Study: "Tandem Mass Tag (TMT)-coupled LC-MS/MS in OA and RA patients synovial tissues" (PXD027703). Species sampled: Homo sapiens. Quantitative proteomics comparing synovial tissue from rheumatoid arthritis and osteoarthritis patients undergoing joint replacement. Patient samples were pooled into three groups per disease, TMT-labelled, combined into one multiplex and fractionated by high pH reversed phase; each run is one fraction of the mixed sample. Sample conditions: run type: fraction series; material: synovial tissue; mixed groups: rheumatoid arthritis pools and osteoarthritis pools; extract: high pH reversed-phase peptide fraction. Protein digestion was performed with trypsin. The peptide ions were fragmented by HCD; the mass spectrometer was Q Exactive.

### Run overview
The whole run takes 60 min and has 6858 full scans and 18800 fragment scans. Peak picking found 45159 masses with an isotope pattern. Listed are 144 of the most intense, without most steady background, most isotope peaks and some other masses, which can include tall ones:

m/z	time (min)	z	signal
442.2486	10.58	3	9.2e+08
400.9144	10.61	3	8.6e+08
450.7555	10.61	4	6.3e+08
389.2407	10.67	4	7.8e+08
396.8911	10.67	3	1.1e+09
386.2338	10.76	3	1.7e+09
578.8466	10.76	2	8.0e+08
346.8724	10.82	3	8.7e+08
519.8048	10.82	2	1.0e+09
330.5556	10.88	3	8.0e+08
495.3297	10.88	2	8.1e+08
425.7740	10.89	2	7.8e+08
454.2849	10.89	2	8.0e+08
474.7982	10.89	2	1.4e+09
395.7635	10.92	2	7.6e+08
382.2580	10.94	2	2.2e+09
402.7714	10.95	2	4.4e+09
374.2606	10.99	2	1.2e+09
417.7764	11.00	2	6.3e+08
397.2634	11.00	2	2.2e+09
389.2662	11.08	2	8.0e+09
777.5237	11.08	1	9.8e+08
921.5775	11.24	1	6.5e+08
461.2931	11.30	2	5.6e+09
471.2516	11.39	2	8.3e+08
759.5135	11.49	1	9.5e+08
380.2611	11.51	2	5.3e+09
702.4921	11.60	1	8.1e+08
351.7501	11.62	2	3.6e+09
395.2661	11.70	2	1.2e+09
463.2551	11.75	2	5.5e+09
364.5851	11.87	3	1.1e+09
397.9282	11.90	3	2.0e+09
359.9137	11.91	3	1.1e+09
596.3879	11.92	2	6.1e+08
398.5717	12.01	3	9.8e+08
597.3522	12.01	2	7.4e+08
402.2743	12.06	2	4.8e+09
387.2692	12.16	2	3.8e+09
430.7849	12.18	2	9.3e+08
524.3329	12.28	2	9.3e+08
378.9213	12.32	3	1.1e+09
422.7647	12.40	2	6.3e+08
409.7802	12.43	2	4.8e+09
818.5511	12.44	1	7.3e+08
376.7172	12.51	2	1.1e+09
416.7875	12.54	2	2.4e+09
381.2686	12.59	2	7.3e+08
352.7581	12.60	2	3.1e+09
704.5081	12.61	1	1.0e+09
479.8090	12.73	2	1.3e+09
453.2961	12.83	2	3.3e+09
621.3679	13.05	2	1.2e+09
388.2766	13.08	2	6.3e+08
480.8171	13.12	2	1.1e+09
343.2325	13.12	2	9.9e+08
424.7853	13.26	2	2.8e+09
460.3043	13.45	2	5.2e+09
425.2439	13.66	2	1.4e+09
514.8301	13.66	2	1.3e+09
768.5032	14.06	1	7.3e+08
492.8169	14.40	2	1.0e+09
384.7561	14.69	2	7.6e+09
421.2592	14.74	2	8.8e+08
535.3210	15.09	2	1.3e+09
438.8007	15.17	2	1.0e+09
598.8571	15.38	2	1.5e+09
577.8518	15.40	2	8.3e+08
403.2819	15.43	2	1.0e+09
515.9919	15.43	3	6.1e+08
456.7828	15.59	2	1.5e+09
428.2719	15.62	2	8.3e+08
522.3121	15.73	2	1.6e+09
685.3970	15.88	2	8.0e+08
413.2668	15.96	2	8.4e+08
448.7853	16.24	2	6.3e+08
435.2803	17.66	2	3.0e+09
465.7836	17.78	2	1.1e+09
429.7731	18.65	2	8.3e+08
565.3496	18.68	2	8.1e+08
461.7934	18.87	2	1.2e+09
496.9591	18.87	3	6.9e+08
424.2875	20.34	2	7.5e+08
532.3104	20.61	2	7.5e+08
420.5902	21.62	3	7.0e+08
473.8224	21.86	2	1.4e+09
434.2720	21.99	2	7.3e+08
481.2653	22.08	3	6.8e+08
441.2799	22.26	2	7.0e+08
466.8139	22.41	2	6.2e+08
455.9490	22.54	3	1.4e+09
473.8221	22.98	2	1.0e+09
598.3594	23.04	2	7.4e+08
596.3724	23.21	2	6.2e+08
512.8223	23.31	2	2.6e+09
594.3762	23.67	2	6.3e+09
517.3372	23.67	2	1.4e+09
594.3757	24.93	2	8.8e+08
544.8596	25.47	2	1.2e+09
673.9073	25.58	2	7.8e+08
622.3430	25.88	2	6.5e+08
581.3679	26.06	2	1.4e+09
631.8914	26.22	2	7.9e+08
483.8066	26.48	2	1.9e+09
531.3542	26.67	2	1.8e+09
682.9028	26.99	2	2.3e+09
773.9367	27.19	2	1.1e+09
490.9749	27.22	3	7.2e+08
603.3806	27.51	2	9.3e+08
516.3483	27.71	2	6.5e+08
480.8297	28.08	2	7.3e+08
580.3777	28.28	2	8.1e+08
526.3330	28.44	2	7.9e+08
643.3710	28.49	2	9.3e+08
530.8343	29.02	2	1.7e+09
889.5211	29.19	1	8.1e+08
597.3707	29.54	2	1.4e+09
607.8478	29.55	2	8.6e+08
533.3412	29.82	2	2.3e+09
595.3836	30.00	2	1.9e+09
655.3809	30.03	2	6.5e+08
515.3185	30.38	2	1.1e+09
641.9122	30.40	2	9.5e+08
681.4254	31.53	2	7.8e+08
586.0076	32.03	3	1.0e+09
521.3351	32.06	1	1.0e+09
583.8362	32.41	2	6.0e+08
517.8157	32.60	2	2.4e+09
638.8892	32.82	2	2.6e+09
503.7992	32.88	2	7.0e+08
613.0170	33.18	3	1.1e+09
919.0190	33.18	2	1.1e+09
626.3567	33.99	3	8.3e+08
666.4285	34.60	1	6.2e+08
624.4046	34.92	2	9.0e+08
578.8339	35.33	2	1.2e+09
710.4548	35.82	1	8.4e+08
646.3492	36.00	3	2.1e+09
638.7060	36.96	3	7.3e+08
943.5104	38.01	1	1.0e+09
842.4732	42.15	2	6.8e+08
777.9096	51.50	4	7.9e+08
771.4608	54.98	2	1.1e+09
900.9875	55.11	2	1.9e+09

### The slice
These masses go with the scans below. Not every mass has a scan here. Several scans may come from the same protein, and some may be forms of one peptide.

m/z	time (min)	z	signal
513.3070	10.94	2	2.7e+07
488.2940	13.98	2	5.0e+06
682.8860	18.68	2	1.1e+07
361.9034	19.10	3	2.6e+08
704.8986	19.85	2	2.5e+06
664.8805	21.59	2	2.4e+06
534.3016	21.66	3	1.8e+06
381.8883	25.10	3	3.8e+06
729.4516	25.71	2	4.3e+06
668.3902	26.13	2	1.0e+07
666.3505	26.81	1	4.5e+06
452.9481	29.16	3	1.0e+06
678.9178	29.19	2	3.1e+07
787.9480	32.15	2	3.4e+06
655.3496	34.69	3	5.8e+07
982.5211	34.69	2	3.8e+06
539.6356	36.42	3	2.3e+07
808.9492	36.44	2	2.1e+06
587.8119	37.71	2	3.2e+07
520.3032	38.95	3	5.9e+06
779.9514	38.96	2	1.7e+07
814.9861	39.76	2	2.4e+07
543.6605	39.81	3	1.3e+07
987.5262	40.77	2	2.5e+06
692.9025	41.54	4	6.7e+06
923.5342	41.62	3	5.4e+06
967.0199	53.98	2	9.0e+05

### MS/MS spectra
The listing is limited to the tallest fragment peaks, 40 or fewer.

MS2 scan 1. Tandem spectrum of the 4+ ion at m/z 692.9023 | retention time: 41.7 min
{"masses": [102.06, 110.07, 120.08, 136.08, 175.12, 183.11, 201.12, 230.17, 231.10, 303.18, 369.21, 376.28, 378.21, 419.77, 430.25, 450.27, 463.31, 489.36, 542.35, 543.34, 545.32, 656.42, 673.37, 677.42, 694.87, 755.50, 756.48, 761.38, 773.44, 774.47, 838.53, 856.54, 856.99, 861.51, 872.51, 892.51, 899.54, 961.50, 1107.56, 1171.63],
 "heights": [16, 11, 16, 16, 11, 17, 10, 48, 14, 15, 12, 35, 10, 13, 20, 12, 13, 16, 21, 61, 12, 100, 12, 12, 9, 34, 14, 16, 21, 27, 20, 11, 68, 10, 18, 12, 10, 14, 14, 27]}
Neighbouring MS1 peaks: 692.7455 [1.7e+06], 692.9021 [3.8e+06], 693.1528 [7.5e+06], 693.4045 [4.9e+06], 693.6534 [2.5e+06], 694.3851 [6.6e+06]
Possible sequences:
  (tmt)-AELLVTEAPSK(tmt)PITVTVEEQR	0.99
From: Basement membrane-specific heparan sulfate proteoglycan core protein (HSPG2, P98160)
Ion assignments:
  175.12 y1
  303.18 y2
  761.38 y6
  961.50 y8
  1171.63 y10
  856.99 y13²⁺
  892.51 y14²⁺
  430.25 b2
  543.34 b3
  656.42 b4
  856.54 b6
  838.53 b6-H2O
  183.11 int. VT-H2O
  201.12 int. VT
  231.10 int. TE
  542.35 int. PSK(tmt)
  102.06 imm E
  230.17 intact tag

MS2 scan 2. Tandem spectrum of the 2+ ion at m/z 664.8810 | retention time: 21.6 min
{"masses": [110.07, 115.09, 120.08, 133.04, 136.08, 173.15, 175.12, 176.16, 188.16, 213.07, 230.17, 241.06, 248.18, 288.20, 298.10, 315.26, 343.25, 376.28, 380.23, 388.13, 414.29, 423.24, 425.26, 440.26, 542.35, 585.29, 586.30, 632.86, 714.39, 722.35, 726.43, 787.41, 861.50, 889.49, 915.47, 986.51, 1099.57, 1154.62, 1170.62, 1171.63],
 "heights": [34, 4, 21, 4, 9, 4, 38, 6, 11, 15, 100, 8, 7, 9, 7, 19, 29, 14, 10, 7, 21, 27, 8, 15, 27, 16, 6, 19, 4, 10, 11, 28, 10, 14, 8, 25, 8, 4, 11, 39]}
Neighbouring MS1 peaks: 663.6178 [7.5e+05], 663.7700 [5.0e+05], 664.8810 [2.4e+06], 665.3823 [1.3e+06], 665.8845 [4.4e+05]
Possible sequences:
  (tmt)-IAQPSYPPAR	0.99
From: Synaptopodin-2 (SYNPO2, Q9UMS6)
Ion assignments:
  175.12 y1
  440.26 y4
  787.41 y7
  915.47 y8
  986.51 y9
  343.25 b1
  414.29 b2
  542.35 b3
  726.43 b5
  889.49 b6
  423.24 y4-NH3
  586.30 y5-NH3
  315.26 a1
  861.50 a6
  136.08 imm Y
  230.17 intact tag

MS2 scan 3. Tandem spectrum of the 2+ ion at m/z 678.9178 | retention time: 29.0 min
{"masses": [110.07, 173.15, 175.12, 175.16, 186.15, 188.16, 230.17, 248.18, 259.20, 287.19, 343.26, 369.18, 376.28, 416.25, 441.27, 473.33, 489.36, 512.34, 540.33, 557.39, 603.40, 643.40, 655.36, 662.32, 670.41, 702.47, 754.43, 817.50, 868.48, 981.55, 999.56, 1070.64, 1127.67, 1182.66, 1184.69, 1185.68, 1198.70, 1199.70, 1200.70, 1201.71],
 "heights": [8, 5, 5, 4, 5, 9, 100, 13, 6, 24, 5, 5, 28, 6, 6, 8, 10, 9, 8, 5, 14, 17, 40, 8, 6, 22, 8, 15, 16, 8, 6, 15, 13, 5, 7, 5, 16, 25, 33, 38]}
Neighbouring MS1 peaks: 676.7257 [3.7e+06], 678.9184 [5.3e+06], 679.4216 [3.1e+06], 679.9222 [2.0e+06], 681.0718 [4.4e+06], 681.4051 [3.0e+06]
Possible sequences:
  (tmt)-GPGVDVNLK(tmt)	0.99
From: Neuroblast differentiation-associated protein AHNAK (AHNAK, Q09666)
Ion assignments:
  376.28 y1
  489.36 y2
  603.40 y3
  702.47 y4
  817.50 y5
  1070.64 y8
  287.19 b1
  441.27 b3
  540.33 b4
  655.36 b5
  754.43 b6
  868.48 b7
  981.55 b8
  259.20 a1
  512.34 a4
  670.41 parent-NH3²⁺
  369.18 int. PGVD
  230.17 intact tag

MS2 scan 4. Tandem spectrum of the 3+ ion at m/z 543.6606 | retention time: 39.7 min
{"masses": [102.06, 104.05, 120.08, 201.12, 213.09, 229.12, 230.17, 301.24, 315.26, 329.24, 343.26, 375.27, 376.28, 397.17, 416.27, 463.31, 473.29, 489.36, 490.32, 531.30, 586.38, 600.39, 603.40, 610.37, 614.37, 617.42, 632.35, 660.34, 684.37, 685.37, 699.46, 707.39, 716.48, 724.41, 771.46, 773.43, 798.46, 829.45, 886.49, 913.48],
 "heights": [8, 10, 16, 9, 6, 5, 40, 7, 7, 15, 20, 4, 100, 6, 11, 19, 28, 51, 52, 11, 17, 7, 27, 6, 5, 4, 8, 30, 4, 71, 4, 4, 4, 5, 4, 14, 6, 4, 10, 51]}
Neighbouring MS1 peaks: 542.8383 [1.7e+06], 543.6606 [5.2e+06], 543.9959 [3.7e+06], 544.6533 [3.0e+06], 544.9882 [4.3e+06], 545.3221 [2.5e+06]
Possible sequences:
  (tmt)-VSGPDLDLNLK(tmt)	0.99
From: Neuroblast differentiation-associated protein AHNAK (AHNAK, Q09666)
Ion assignments:
  376.28 y1
  489.36 y2
  603.40 y3
  716.48 y4
  329.24 b1
  416.27 b2
  473.29 b3
  685.37 b5
  798.46 b6
  913.48 b7
  586.38 y3-NH3
  699.46 y4-NH3
  301.24 a1
  201.12 int. DL-CO
  213.09 int. PD
  229.12 int. DL
  230.17 intact tag

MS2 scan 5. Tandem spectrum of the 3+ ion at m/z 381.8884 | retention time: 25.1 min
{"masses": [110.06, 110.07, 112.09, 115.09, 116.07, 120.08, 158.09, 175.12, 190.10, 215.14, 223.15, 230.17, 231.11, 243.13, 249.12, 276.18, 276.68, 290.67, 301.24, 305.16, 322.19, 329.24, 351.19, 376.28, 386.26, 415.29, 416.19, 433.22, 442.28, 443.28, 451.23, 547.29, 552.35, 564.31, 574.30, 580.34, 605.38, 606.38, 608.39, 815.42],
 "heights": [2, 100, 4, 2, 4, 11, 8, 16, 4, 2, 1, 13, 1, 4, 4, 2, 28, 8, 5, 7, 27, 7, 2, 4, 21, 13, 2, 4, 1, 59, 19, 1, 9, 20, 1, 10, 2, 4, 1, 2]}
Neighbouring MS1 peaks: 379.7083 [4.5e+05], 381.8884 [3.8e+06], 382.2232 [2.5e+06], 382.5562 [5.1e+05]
Possible sequences:
  (tmt)-VGGHLEFR	0.99
From: Basement membrane-specific heparan sulfate proteoglycan core protein (HSPG2, P98160)
Ion assignments:
  175.12 y1
  322.19 y2
  451.23 y3
  564.31 y4
  351.19 y5²⁺
  815.42 y7
  329.24 b1
  386.26 b2
  443.28 b3
  580.34 b4
  290.67 b4²⁺
  158.09 y1-NH3
  305.16 y2-NH3
  433.22 y3-H2O
  301.24 a1
  415.29 a3
  552.35 a4
  215.14 int. LE-CO
  243.13 int. LE
  110.07 imm H
  112.09 imm R-NH3
  120.08 imm F
  230.17 intact tag

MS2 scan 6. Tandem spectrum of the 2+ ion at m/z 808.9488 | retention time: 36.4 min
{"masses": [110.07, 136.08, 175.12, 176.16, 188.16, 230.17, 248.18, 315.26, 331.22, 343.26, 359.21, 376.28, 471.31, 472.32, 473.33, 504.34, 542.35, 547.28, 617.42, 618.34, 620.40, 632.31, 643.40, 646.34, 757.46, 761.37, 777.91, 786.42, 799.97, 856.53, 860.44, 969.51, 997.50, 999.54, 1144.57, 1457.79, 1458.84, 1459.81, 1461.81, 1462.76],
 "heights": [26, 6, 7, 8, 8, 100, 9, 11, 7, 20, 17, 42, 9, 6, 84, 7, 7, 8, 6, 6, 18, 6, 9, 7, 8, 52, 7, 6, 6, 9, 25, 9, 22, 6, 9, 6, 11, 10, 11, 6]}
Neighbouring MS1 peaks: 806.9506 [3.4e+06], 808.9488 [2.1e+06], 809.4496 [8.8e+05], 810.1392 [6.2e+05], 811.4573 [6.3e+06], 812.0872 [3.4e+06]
Possible sequences:
  (tmt)-EMGVDVHFPK(tmt)	0.99
From: Neuroblast differentiation-associated protein AHNAK (AHNAK, Q09666)
Ion assignments:
  376.28 y1
  473.33 y2
  620.40 y3
  757.46 y4
  856.53 y5
  359.21 b1
  547.28 b3
  646.34 b4
  761.37 b5
  860.44 b6
  997.50 b7
  1144.57 b8
  331.22 a1
  969.51 a7
  110.07 imm H
  230.17 intact tag

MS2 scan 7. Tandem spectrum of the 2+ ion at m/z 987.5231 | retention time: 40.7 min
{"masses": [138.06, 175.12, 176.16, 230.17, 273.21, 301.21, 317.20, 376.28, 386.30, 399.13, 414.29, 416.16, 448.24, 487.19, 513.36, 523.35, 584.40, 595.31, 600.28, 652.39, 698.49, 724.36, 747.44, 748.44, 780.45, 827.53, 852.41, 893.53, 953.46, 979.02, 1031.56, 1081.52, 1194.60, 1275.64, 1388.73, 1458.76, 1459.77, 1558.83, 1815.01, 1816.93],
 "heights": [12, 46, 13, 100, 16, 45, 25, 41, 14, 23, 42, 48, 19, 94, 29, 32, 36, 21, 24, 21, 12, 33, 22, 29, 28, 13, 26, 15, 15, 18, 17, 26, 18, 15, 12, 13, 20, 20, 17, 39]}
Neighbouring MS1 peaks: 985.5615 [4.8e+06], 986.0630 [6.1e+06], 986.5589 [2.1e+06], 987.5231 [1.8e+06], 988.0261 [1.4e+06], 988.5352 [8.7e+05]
Possible sequences:
  (tmt)-SMFEQTQIQEFK(tmt)	0.99
From: Myosin regulatory light chain 2, ventricular/cardiac muscle isoform (MYL2, P10916)
Ion assignments:
  376.28 y1
  523.35 y2
  652.39 y3
  780.45 y4
  893.53 y5
  317.20 b1
  448.24 b2
  595.31 b3
  724.36 b4
  852.41 b5
  953.46 b6
  1081.52 b7
  1194.60 b8
  979.02 parent-NH3²⁺
  230.17 intact tag

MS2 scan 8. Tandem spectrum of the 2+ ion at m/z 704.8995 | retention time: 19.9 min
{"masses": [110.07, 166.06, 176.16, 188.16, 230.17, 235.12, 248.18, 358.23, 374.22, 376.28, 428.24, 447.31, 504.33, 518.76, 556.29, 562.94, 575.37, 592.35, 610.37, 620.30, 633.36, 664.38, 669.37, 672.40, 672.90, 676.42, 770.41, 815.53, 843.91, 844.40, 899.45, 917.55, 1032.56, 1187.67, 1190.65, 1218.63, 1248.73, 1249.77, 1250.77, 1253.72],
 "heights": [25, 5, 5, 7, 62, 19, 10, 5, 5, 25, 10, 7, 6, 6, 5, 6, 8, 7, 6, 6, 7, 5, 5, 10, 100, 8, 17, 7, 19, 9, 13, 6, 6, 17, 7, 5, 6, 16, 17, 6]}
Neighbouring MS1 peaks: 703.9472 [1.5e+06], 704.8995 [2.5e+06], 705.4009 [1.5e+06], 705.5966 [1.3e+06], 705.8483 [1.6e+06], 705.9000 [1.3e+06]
Possible sequences:
  (tmt)-M(ox)DQITAQK(tmt)	0.90
From: Synaptopodin-2 (SYNPO2, Q9UMS6)
Ion assignments:
  376.28 y1
  504.33 y2
  575.37 y3
  676.42 y4
  917.55 y6
  620.30 b3
  428.24 b2-CH4SO
  556.29 b3-CH4SO
  672.90 parent-CH4SO²⁺
  230.17 intact tag

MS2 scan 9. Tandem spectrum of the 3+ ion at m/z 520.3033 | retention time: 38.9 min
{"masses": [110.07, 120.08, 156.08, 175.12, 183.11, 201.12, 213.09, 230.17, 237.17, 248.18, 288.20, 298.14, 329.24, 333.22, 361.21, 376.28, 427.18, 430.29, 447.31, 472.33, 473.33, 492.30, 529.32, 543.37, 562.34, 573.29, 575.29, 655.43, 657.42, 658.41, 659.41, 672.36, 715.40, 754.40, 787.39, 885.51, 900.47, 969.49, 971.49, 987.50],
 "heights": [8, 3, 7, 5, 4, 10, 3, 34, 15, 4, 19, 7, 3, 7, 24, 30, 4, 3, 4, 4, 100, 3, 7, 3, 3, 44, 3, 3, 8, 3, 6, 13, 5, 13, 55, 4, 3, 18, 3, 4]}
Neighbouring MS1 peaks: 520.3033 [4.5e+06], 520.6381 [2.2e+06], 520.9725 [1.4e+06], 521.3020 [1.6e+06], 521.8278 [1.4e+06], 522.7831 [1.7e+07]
Possible sequences:
  (tmt)-MPDVDISVPK(tmt)	0.99
From: Neuroblast differentiation-associated protein AHNAK (AHNAK, Q09666)
Ion assignments:
  376.28 y1
  473.33 y2
  237.17 y2²⁺
  361.21 b1
  573.29 b3
  672.36 b4
  787.39 b5
  900.47 b6
  987.50 b7
  969.49 b7-H2O
  333.22 a1
  183.11 int. IS-H2O
  201.12 int. IS
  213.09 int. PD
  427.18 int. PDVD
  230.17 intact tag

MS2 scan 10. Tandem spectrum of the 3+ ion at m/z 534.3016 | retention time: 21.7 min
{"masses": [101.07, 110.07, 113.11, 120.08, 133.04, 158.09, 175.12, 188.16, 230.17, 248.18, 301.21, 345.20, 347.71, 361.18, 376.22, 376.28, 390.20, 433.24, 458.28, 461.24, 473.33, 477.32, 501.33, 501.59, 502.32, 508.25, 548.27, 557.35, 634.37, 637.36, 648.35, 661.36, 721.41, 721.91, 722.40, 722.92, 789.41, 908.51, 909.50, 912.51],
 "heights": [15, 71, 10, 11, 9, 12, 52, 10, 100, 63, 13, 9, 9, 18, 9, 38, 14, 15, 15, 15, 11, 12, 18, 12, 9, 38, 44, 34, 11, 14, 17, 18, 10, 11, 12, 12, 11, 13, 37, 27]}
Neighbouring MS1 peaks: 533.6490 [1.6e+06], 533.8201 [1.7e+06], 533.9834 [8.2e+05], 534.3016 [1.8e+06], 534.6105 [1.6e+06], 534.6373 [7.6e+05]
Possible sequences:
  (tmt)-DLVHGNVC(cam)TK(tmt)	0.99
From: Tyrosine-protein kinase JAK1 (JAK1, P23458)
Ion assignments:
  376.28 y1
  477.32 y2
  637.36 y3
  345.20 b1
  458.28 b2
  557.35 b3
  347.71 b4²⁺
  376.22 b5²⁺
  433.24 b6²⁺
  110.07 imm H
  133.04 imm C(cam)
  230.17 intact tag

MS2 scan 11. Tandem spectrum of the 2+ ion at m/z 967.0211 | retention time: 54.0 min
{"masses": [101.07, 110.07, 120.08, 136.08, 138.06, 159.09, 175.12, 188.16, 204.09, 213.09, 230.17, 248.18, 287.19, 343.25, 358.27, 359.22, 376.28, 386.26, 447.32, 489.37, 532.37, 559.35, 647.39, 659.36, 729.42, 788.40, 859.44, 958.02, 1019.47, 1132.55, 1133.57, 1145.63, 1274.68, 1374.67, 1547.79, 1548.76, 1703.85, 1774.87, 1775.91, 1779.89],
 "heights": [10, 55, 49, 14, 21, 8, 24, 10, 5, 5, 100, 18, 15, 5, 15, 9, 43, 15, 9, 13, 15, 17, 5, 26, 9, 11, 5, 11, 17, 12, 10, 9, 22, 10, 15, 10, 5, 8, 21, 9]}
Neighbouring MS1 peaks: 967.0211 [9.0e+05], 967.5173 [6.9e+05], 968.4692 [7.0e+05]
Possible sequences:
  (tmt)-GVGTDEAC(cam)LIEILASR	0.99
From: Annexin A11 (ANXA11, P50995)
Ion assignments:
  175.12 y1
  559.35 y5
  1145.63 y10
  1274.68 y11
  1547.79 y14
  287.19 b1
  386.26 b2
  659.36 b5
  788.40 b6
  859.44 b7
  1019.47 b8
  1132.55 b9
  1374.67 b11
  358.27 a2
  958.02 parent-H2O²⁺
  230.17 intact tag

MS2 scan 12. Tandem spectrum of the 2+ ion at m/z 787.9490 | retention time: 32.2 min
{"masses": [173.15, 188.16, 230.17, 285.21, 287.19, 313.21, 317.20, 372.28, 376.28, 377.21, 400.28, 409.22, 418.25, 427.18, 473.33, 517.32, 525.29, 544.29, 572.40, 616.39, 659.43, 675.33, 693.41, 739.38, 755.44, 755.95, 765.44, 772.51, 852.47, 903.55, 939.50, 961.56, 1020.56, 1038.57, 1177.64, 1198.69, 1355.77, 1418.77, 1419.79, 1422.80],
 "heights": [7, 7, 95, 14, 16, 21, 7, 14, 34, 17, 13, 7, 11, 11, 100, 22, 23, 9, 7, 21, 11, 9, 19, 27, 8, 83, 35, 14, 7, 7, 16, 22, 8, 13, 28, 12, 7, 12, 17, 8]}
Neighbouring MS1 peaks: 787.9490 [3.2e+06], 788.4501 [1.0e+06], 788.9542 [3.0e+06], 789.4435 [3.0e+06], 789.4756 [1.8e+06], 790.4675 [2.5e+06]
Relative to scan 9, the neutral mass is about 16.00 Da heavier. Shared peaks include scan 9's y1 and y2. Shifted by that mass: scan 9's b1 to 377.21.
Possible sequences:
  (tmt)-M(ox)PDVDISVPK(tmt)	0.99
From: Neuroblast differentiation-associated protein AHNAK (AHNAK, Q09666)
Ion assignments:
  376.28 y1
  473.33 y2
  572.40 y3
  659.43 y4
  772.51 y5
  1198.69 y9
  377.21 b1
  525.29 b3-CH4SO
  739.38 b5-CH4SO
  852.47 b6-CH4SO
  939.50 b7-CH4SO
  1038.57 b8-CH4SO
  755.95 parent-CH4SO²⁺
  427.18 int. PDVD
  230.17 intact tag

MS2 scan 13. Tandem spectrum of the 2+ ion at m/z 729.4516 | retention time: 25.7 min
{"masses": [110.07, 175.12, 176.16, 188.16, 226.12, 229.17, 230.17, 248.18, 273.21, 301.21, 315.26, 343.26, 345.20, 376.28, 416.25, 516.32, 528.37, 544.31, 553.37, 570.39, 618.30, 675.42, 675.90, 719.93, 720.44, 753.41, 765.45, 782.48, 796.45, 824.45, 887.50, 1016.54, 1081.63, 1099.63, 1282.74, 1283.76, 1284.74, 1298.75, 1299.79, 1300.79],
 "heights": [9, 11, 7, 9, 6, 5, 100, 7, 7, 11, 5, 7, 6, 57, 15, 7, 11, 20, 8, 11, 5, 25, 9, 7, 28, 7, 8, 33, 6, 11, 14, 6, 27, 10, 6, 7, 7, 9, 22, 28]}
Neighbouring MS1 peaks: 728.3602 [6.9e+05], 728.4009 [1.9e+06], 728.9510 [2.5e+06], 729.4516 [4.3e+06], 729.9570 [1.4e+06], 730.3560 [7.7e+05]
Possible sequences:
  (tmt)-ALRPDLADK(tmt) as its M+1 isotope	0.95
From: 5'(3')-deoxyribonucleotidase, cytosolic type (NT5C, Q8TCD5)
Ion assignments:
  376.28 y1
  675.42 y4
  887.50 y6
  301.21 b1
  570.39 b3
  782.48 b5
  1081.63 b8
  553.37 b3-NH3
  765.45 b5-NH3
  273.21 a1
  719.93 parent-H2O²⁺
  720.44 parent-NH3²⁺
  230.17 intact tag

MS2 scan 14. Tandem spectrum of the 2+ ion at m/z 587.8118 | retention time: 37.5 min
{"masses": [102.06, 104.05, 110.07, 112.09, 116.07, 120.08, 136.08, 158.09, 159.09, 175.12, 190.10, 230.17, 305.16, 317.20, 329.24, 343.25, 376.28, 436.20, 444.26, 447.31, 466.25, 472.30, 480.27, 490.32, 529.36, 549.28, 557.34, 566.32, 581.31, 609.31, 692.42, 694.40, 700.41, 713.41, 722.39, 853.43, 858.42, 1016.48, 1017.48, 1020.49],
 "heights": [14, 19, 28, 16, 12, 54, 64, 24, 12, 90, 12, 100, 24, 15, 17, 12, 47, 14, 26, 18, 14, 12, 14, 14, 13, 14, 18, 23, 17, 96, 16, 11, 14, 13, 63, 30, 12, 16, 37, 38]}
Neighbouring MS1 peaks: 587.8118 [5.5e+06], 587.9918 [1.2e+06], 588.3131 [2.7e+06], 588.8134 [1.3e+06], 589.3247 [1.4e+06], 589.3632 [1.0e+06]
Possible sequences:
  (tmt)-SYEIMFR	0.99
From: Basement membrane-specific heparan sulfate proteoglycan core protein (HSPG2, P98160)
Ion assignments:
  175.12 y1
  566.32 y4
  858.42 y6
  317.20 b1
  480.27 b2
  609.31 b3
  722.39 b4
  853.43 b5
  158.09 y1-NH3
  305.16 y2-NH3
  436.20 y3-NH3
  549.28 y4-NH3
  581.31 a3
  694.40 a4
  102.06 imm E
  104.05 imm M
  112.09 imm R-NH3
  120.08 imm F
  136.08 imm Y
  230.17 intact tag

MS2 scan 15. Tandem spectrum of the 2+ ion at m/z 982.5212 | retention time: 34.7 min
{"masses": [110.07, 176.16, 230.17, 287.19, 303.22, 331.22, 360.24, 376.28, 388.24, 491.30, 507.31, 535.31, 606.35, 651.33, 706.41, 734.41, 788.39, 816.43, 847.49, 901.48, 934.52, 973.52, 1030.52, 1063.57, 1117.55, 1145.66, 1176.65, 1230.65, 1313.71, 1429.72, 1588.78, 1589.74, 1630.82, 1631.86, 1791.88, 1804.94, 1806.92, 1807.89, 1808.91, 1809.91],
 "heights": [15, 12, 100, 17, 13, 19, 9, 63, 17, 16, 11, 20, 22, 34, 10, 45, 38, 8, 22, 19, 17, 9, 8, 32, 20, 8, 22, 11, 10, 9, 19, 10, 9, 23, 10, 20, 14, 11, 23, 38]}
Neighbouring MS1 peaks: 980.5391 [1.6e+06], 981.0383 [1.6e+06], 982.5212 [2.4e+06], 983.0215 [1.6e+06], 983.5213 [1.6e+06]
Possible sequences:
  (tmt)-GTFAQLSELHC(cam)DK(tmt)	0.99
From: Hemoglobin subunit gamma-2 (HBG2, P69892) (or a close relative)
Ion assignments:
  376.28 y1
  491.30 y2
  651.33 y3
  788.39 y4
  901.48 y5
  1030.52 y6
  1117.55 y7
  1429.72 y10
  287.19 b1
  388.24 b2
  535.31 b3
  606.35 b4
  734.41 b5
  847.49 b6
  934.52 b7
  1063.57 b8
  1176.65 b9
  1313.71 b10
  1588.78 b12
  360.24 a2
  507.31 a3
  706.41 a5
  973.52 parent-H2O²⁺
  110.07 imm H
  230.17 intact tag

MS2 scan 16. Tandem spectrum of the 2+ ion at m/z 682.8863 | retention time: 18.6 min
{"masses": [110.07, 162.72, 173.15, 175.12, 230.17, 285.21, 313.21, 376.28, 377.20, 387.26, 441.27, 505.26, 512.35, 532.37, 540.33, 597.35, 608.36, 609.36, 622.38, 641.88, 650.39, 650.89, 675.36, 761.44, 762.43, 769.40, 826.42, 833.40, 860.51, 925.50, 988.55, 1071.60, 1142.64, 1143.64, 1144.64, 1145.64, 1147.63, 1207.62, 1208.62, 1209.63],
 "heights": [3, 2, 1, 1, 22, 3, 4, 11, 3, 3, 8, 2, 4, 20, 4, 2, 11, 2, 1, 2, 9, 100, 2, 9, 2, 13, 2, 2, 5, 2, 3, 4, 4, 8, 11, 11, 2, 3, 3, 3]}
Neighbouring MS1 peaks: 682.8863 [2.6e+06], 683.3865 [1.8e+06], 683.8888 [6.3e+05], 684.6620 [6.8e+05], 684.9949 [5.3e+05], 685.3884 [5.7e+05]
Possible sequences:
  (tmt)-M(ox)QVGGDGVK(tmt)	0.99
From: Neuroblast differentiation-associated protein AHNAK (AHNAK, Q09666)
Ion assignments:
  376.28 y1
  532.37 y3
  761.44 y6
  860.51 y7
  988.55 y8
  377.20 b1
  505.26 b2
  833.40 b6
  441.27 b2-CH4SO
  540.33 b3-CH4SO
  597.35 b4-CH4SO
  769.40 b6-CH4SO
  925.50 b8-CH4SO
  650.89 parent-CH4SO²⁺
  230.17 intact tag

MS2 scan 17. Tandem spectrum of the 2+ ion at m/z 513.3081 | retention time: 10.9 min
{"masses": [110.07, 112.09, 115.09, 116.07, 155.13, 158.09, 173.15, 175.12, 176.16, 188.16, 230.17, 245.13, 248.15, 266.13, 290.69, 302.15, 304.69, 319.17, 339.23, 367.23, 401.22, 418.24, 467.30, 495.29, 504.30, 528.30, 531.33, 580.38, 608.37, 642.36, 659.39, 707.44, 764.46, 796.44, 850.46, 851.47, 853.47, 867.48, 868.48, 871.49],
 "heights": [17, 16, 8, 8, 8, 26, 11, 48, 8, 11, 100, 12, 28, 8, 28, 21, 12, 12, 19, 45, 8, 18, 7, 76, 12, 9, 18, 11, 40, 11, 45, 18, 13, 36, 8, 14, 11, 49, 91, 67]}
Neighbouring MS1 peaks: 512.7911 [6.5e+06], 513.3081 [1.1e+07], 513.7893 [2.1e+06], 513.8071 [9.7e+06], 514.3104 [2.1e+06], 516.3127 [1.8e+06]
Possible sequences:
  (tmt)-HQIVGSR	0.99
From: Basement membrane-specific heparan sulfate proteoglycan core protein (HSPG2, P98160)
Ion assignments:
  175.12 y1
  319.17 y3
  418.24 y4
  531.33 y5
  659.39 y6
  367.23 b1
  495.29 b2
  608.37 b3
  707.44 b4
  764.46 b5
  158.09 y1-NH3
  245.13 y2-NH3
  302.15 y3-NH3
  401.22 y4-NH3
  642.36 y6-NH3
  339.23 a1
  580.38 a3
  504.30 parent-H2O²⁺
  110.07 imm H
  112.09 imm R-NH3
  230.17 intact tag

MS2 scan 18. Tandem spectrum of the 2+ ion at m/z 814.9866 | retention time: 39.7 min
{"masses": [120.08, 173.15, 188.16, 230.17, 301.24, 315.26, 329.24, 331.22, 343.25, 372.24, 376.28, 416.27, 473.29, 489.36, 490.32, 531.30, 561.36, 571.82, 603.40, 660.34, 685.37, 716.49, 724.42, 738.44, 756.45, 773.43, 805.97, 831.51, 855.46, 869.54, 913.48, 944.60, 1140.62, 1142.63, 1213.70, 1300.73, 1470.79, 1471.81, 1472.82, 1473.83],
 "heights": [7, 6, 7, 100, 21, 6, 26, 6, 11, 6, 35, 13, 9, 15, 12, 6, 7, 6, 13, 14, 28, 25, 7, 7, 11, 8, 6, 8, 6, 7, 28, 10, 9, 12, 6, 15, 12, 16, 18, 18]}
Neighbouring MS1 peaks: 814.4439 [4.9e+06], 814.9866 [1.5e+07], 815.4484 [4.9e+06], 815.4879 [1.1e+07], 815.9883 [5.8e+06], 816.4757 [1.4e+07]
The same neutral mass as scan 4, at another charge and at about the same time. Recurring here: that scan's b2, b3, b5, b7, y1, y2, y3 and y4.
Possible sequences:
  (tmt)-VSGPDLDLNLK(tmt)	0.99
From: Neuroblast differentiation-associated protein AHNAK (AHNAK, Q09666)
Ion assignments:
  376.28 y1
  489.36 y2
  603.40 y3
  716.49 y4
  831.51 y5
  944.60 y6
  1213.70 y9
  1300.73 y10
  329.24 b1
  416.27 b2
  473.29 b3
  685.37 b5
  913.48 b7
  1140.62 b9
  301.24 a1
  230.17 intact tag

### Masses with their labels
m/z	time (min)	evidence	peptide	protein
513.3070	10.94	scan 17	(tmt)-HQIVGSR	HSPG2
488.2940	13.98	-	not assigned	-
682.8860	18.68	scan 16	(tmt)-M(ox)QVGGDGVK(tmt)	AHNAK
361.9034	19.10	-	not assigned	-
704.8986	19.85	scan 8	(tmt)-M(ox)DQITAQK(tmt)	SYNPO2
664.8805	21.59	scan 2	(tmt)-IAQPSYPPAR	SYNPO2
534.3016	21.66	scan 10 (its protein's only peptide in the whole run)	(tmt)-DLVHGNVC(cam)TK(tmt)	JAK1 (rests on one peptide)
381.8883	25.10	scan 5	(tmt)-VGGHLEFR	HSPG2
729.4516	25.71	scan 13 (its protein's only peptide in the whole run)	(tmt)-ALRPDLADK(tmt) as its M+1 isotope	NT5C (rests on one peptide)
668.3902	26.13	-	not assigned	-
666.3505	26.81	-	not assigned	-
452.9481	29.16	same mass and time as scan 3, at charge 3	(tmt)-GPGVDVNLK(tmt)	AHNAK
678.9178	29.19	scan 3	(tmt)-GPGVDVNLK(tmt)	AHNAK
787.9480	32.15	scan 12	(tmt)-M(ox)PDVDISVPK(tmt)	AHNAK
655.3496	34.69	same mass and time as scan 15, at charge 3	(tmt)-GTFAQLSELHC(cam)DK(tmt)	HBG2 (or a close relative)
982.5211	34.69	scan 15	(tmt)-GTFAQLSELHC(cam)DK(tmt)	HBG2 (or a close relative)
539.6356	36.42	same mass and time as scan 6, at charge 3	(tmt)-EMGVDVHFPK(tmt)	AHNAK
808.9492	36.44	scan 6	(tmt)-EMGVDVHFPK(tmt)	AHNAK
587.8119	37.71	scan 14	(tmt)-SYEIMFR	HSPG2
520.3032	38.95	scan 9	(tmt)-MPDVDISVPK(tmt)	AHNAK
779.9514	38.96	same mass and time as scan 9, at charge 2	(tmt)-MPDVDISVPK(tmt)	AHNAK
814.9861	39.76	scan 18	(tmt)-VSGPDLDLNLK(tmt)	AHNAK
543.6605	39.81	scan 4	(tmt)-VSGPDLDLNLK(tmt)	AHNAK
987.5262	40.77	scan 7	(tmt)-SMFEQTQIQEFK(tmt)	MYL2
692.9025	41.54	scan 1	(tmt)-AELLVTEAPSK(tmt)PITVTVEEQR	HSPG2
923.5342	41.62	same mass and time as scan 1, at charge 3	(tmt)-AELLVTEAPSK(tmt)PITVTVEEQR	HSPG2
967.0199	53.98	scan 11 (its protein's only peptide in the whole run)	(tmt)-GVGTDEAC(cam)LIEILASR	ANXA11 (rests on one peptide)

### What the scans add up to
- Scans 1, 5, 14 and 17: 4 peptides of Basement membrane-specific heparan sulfate proteoglycan core protein (HSPG2, P98160). These scans cover residues 1458-1464, 1759-1779, 2578-2584 and 3985-3992 of its 4391 residues.
- Scans 2 and 8: 2 peptides of Synaptopodin-2 (SYNPO2, Q9UMS6). These scans cover residues 502-509 and 808-817 of its 1093 residues.
- Scans 3, 4, 6, 9, 12, 16 and 18: 5 peptides of Neuroblast differentiation-associated protein AHNAK (AHNAK, Q09666). These scans cover residues 5145-5154, 5297-5307, 5338-5346, 5435-5443 and 5677-5686 of its 5890 residues.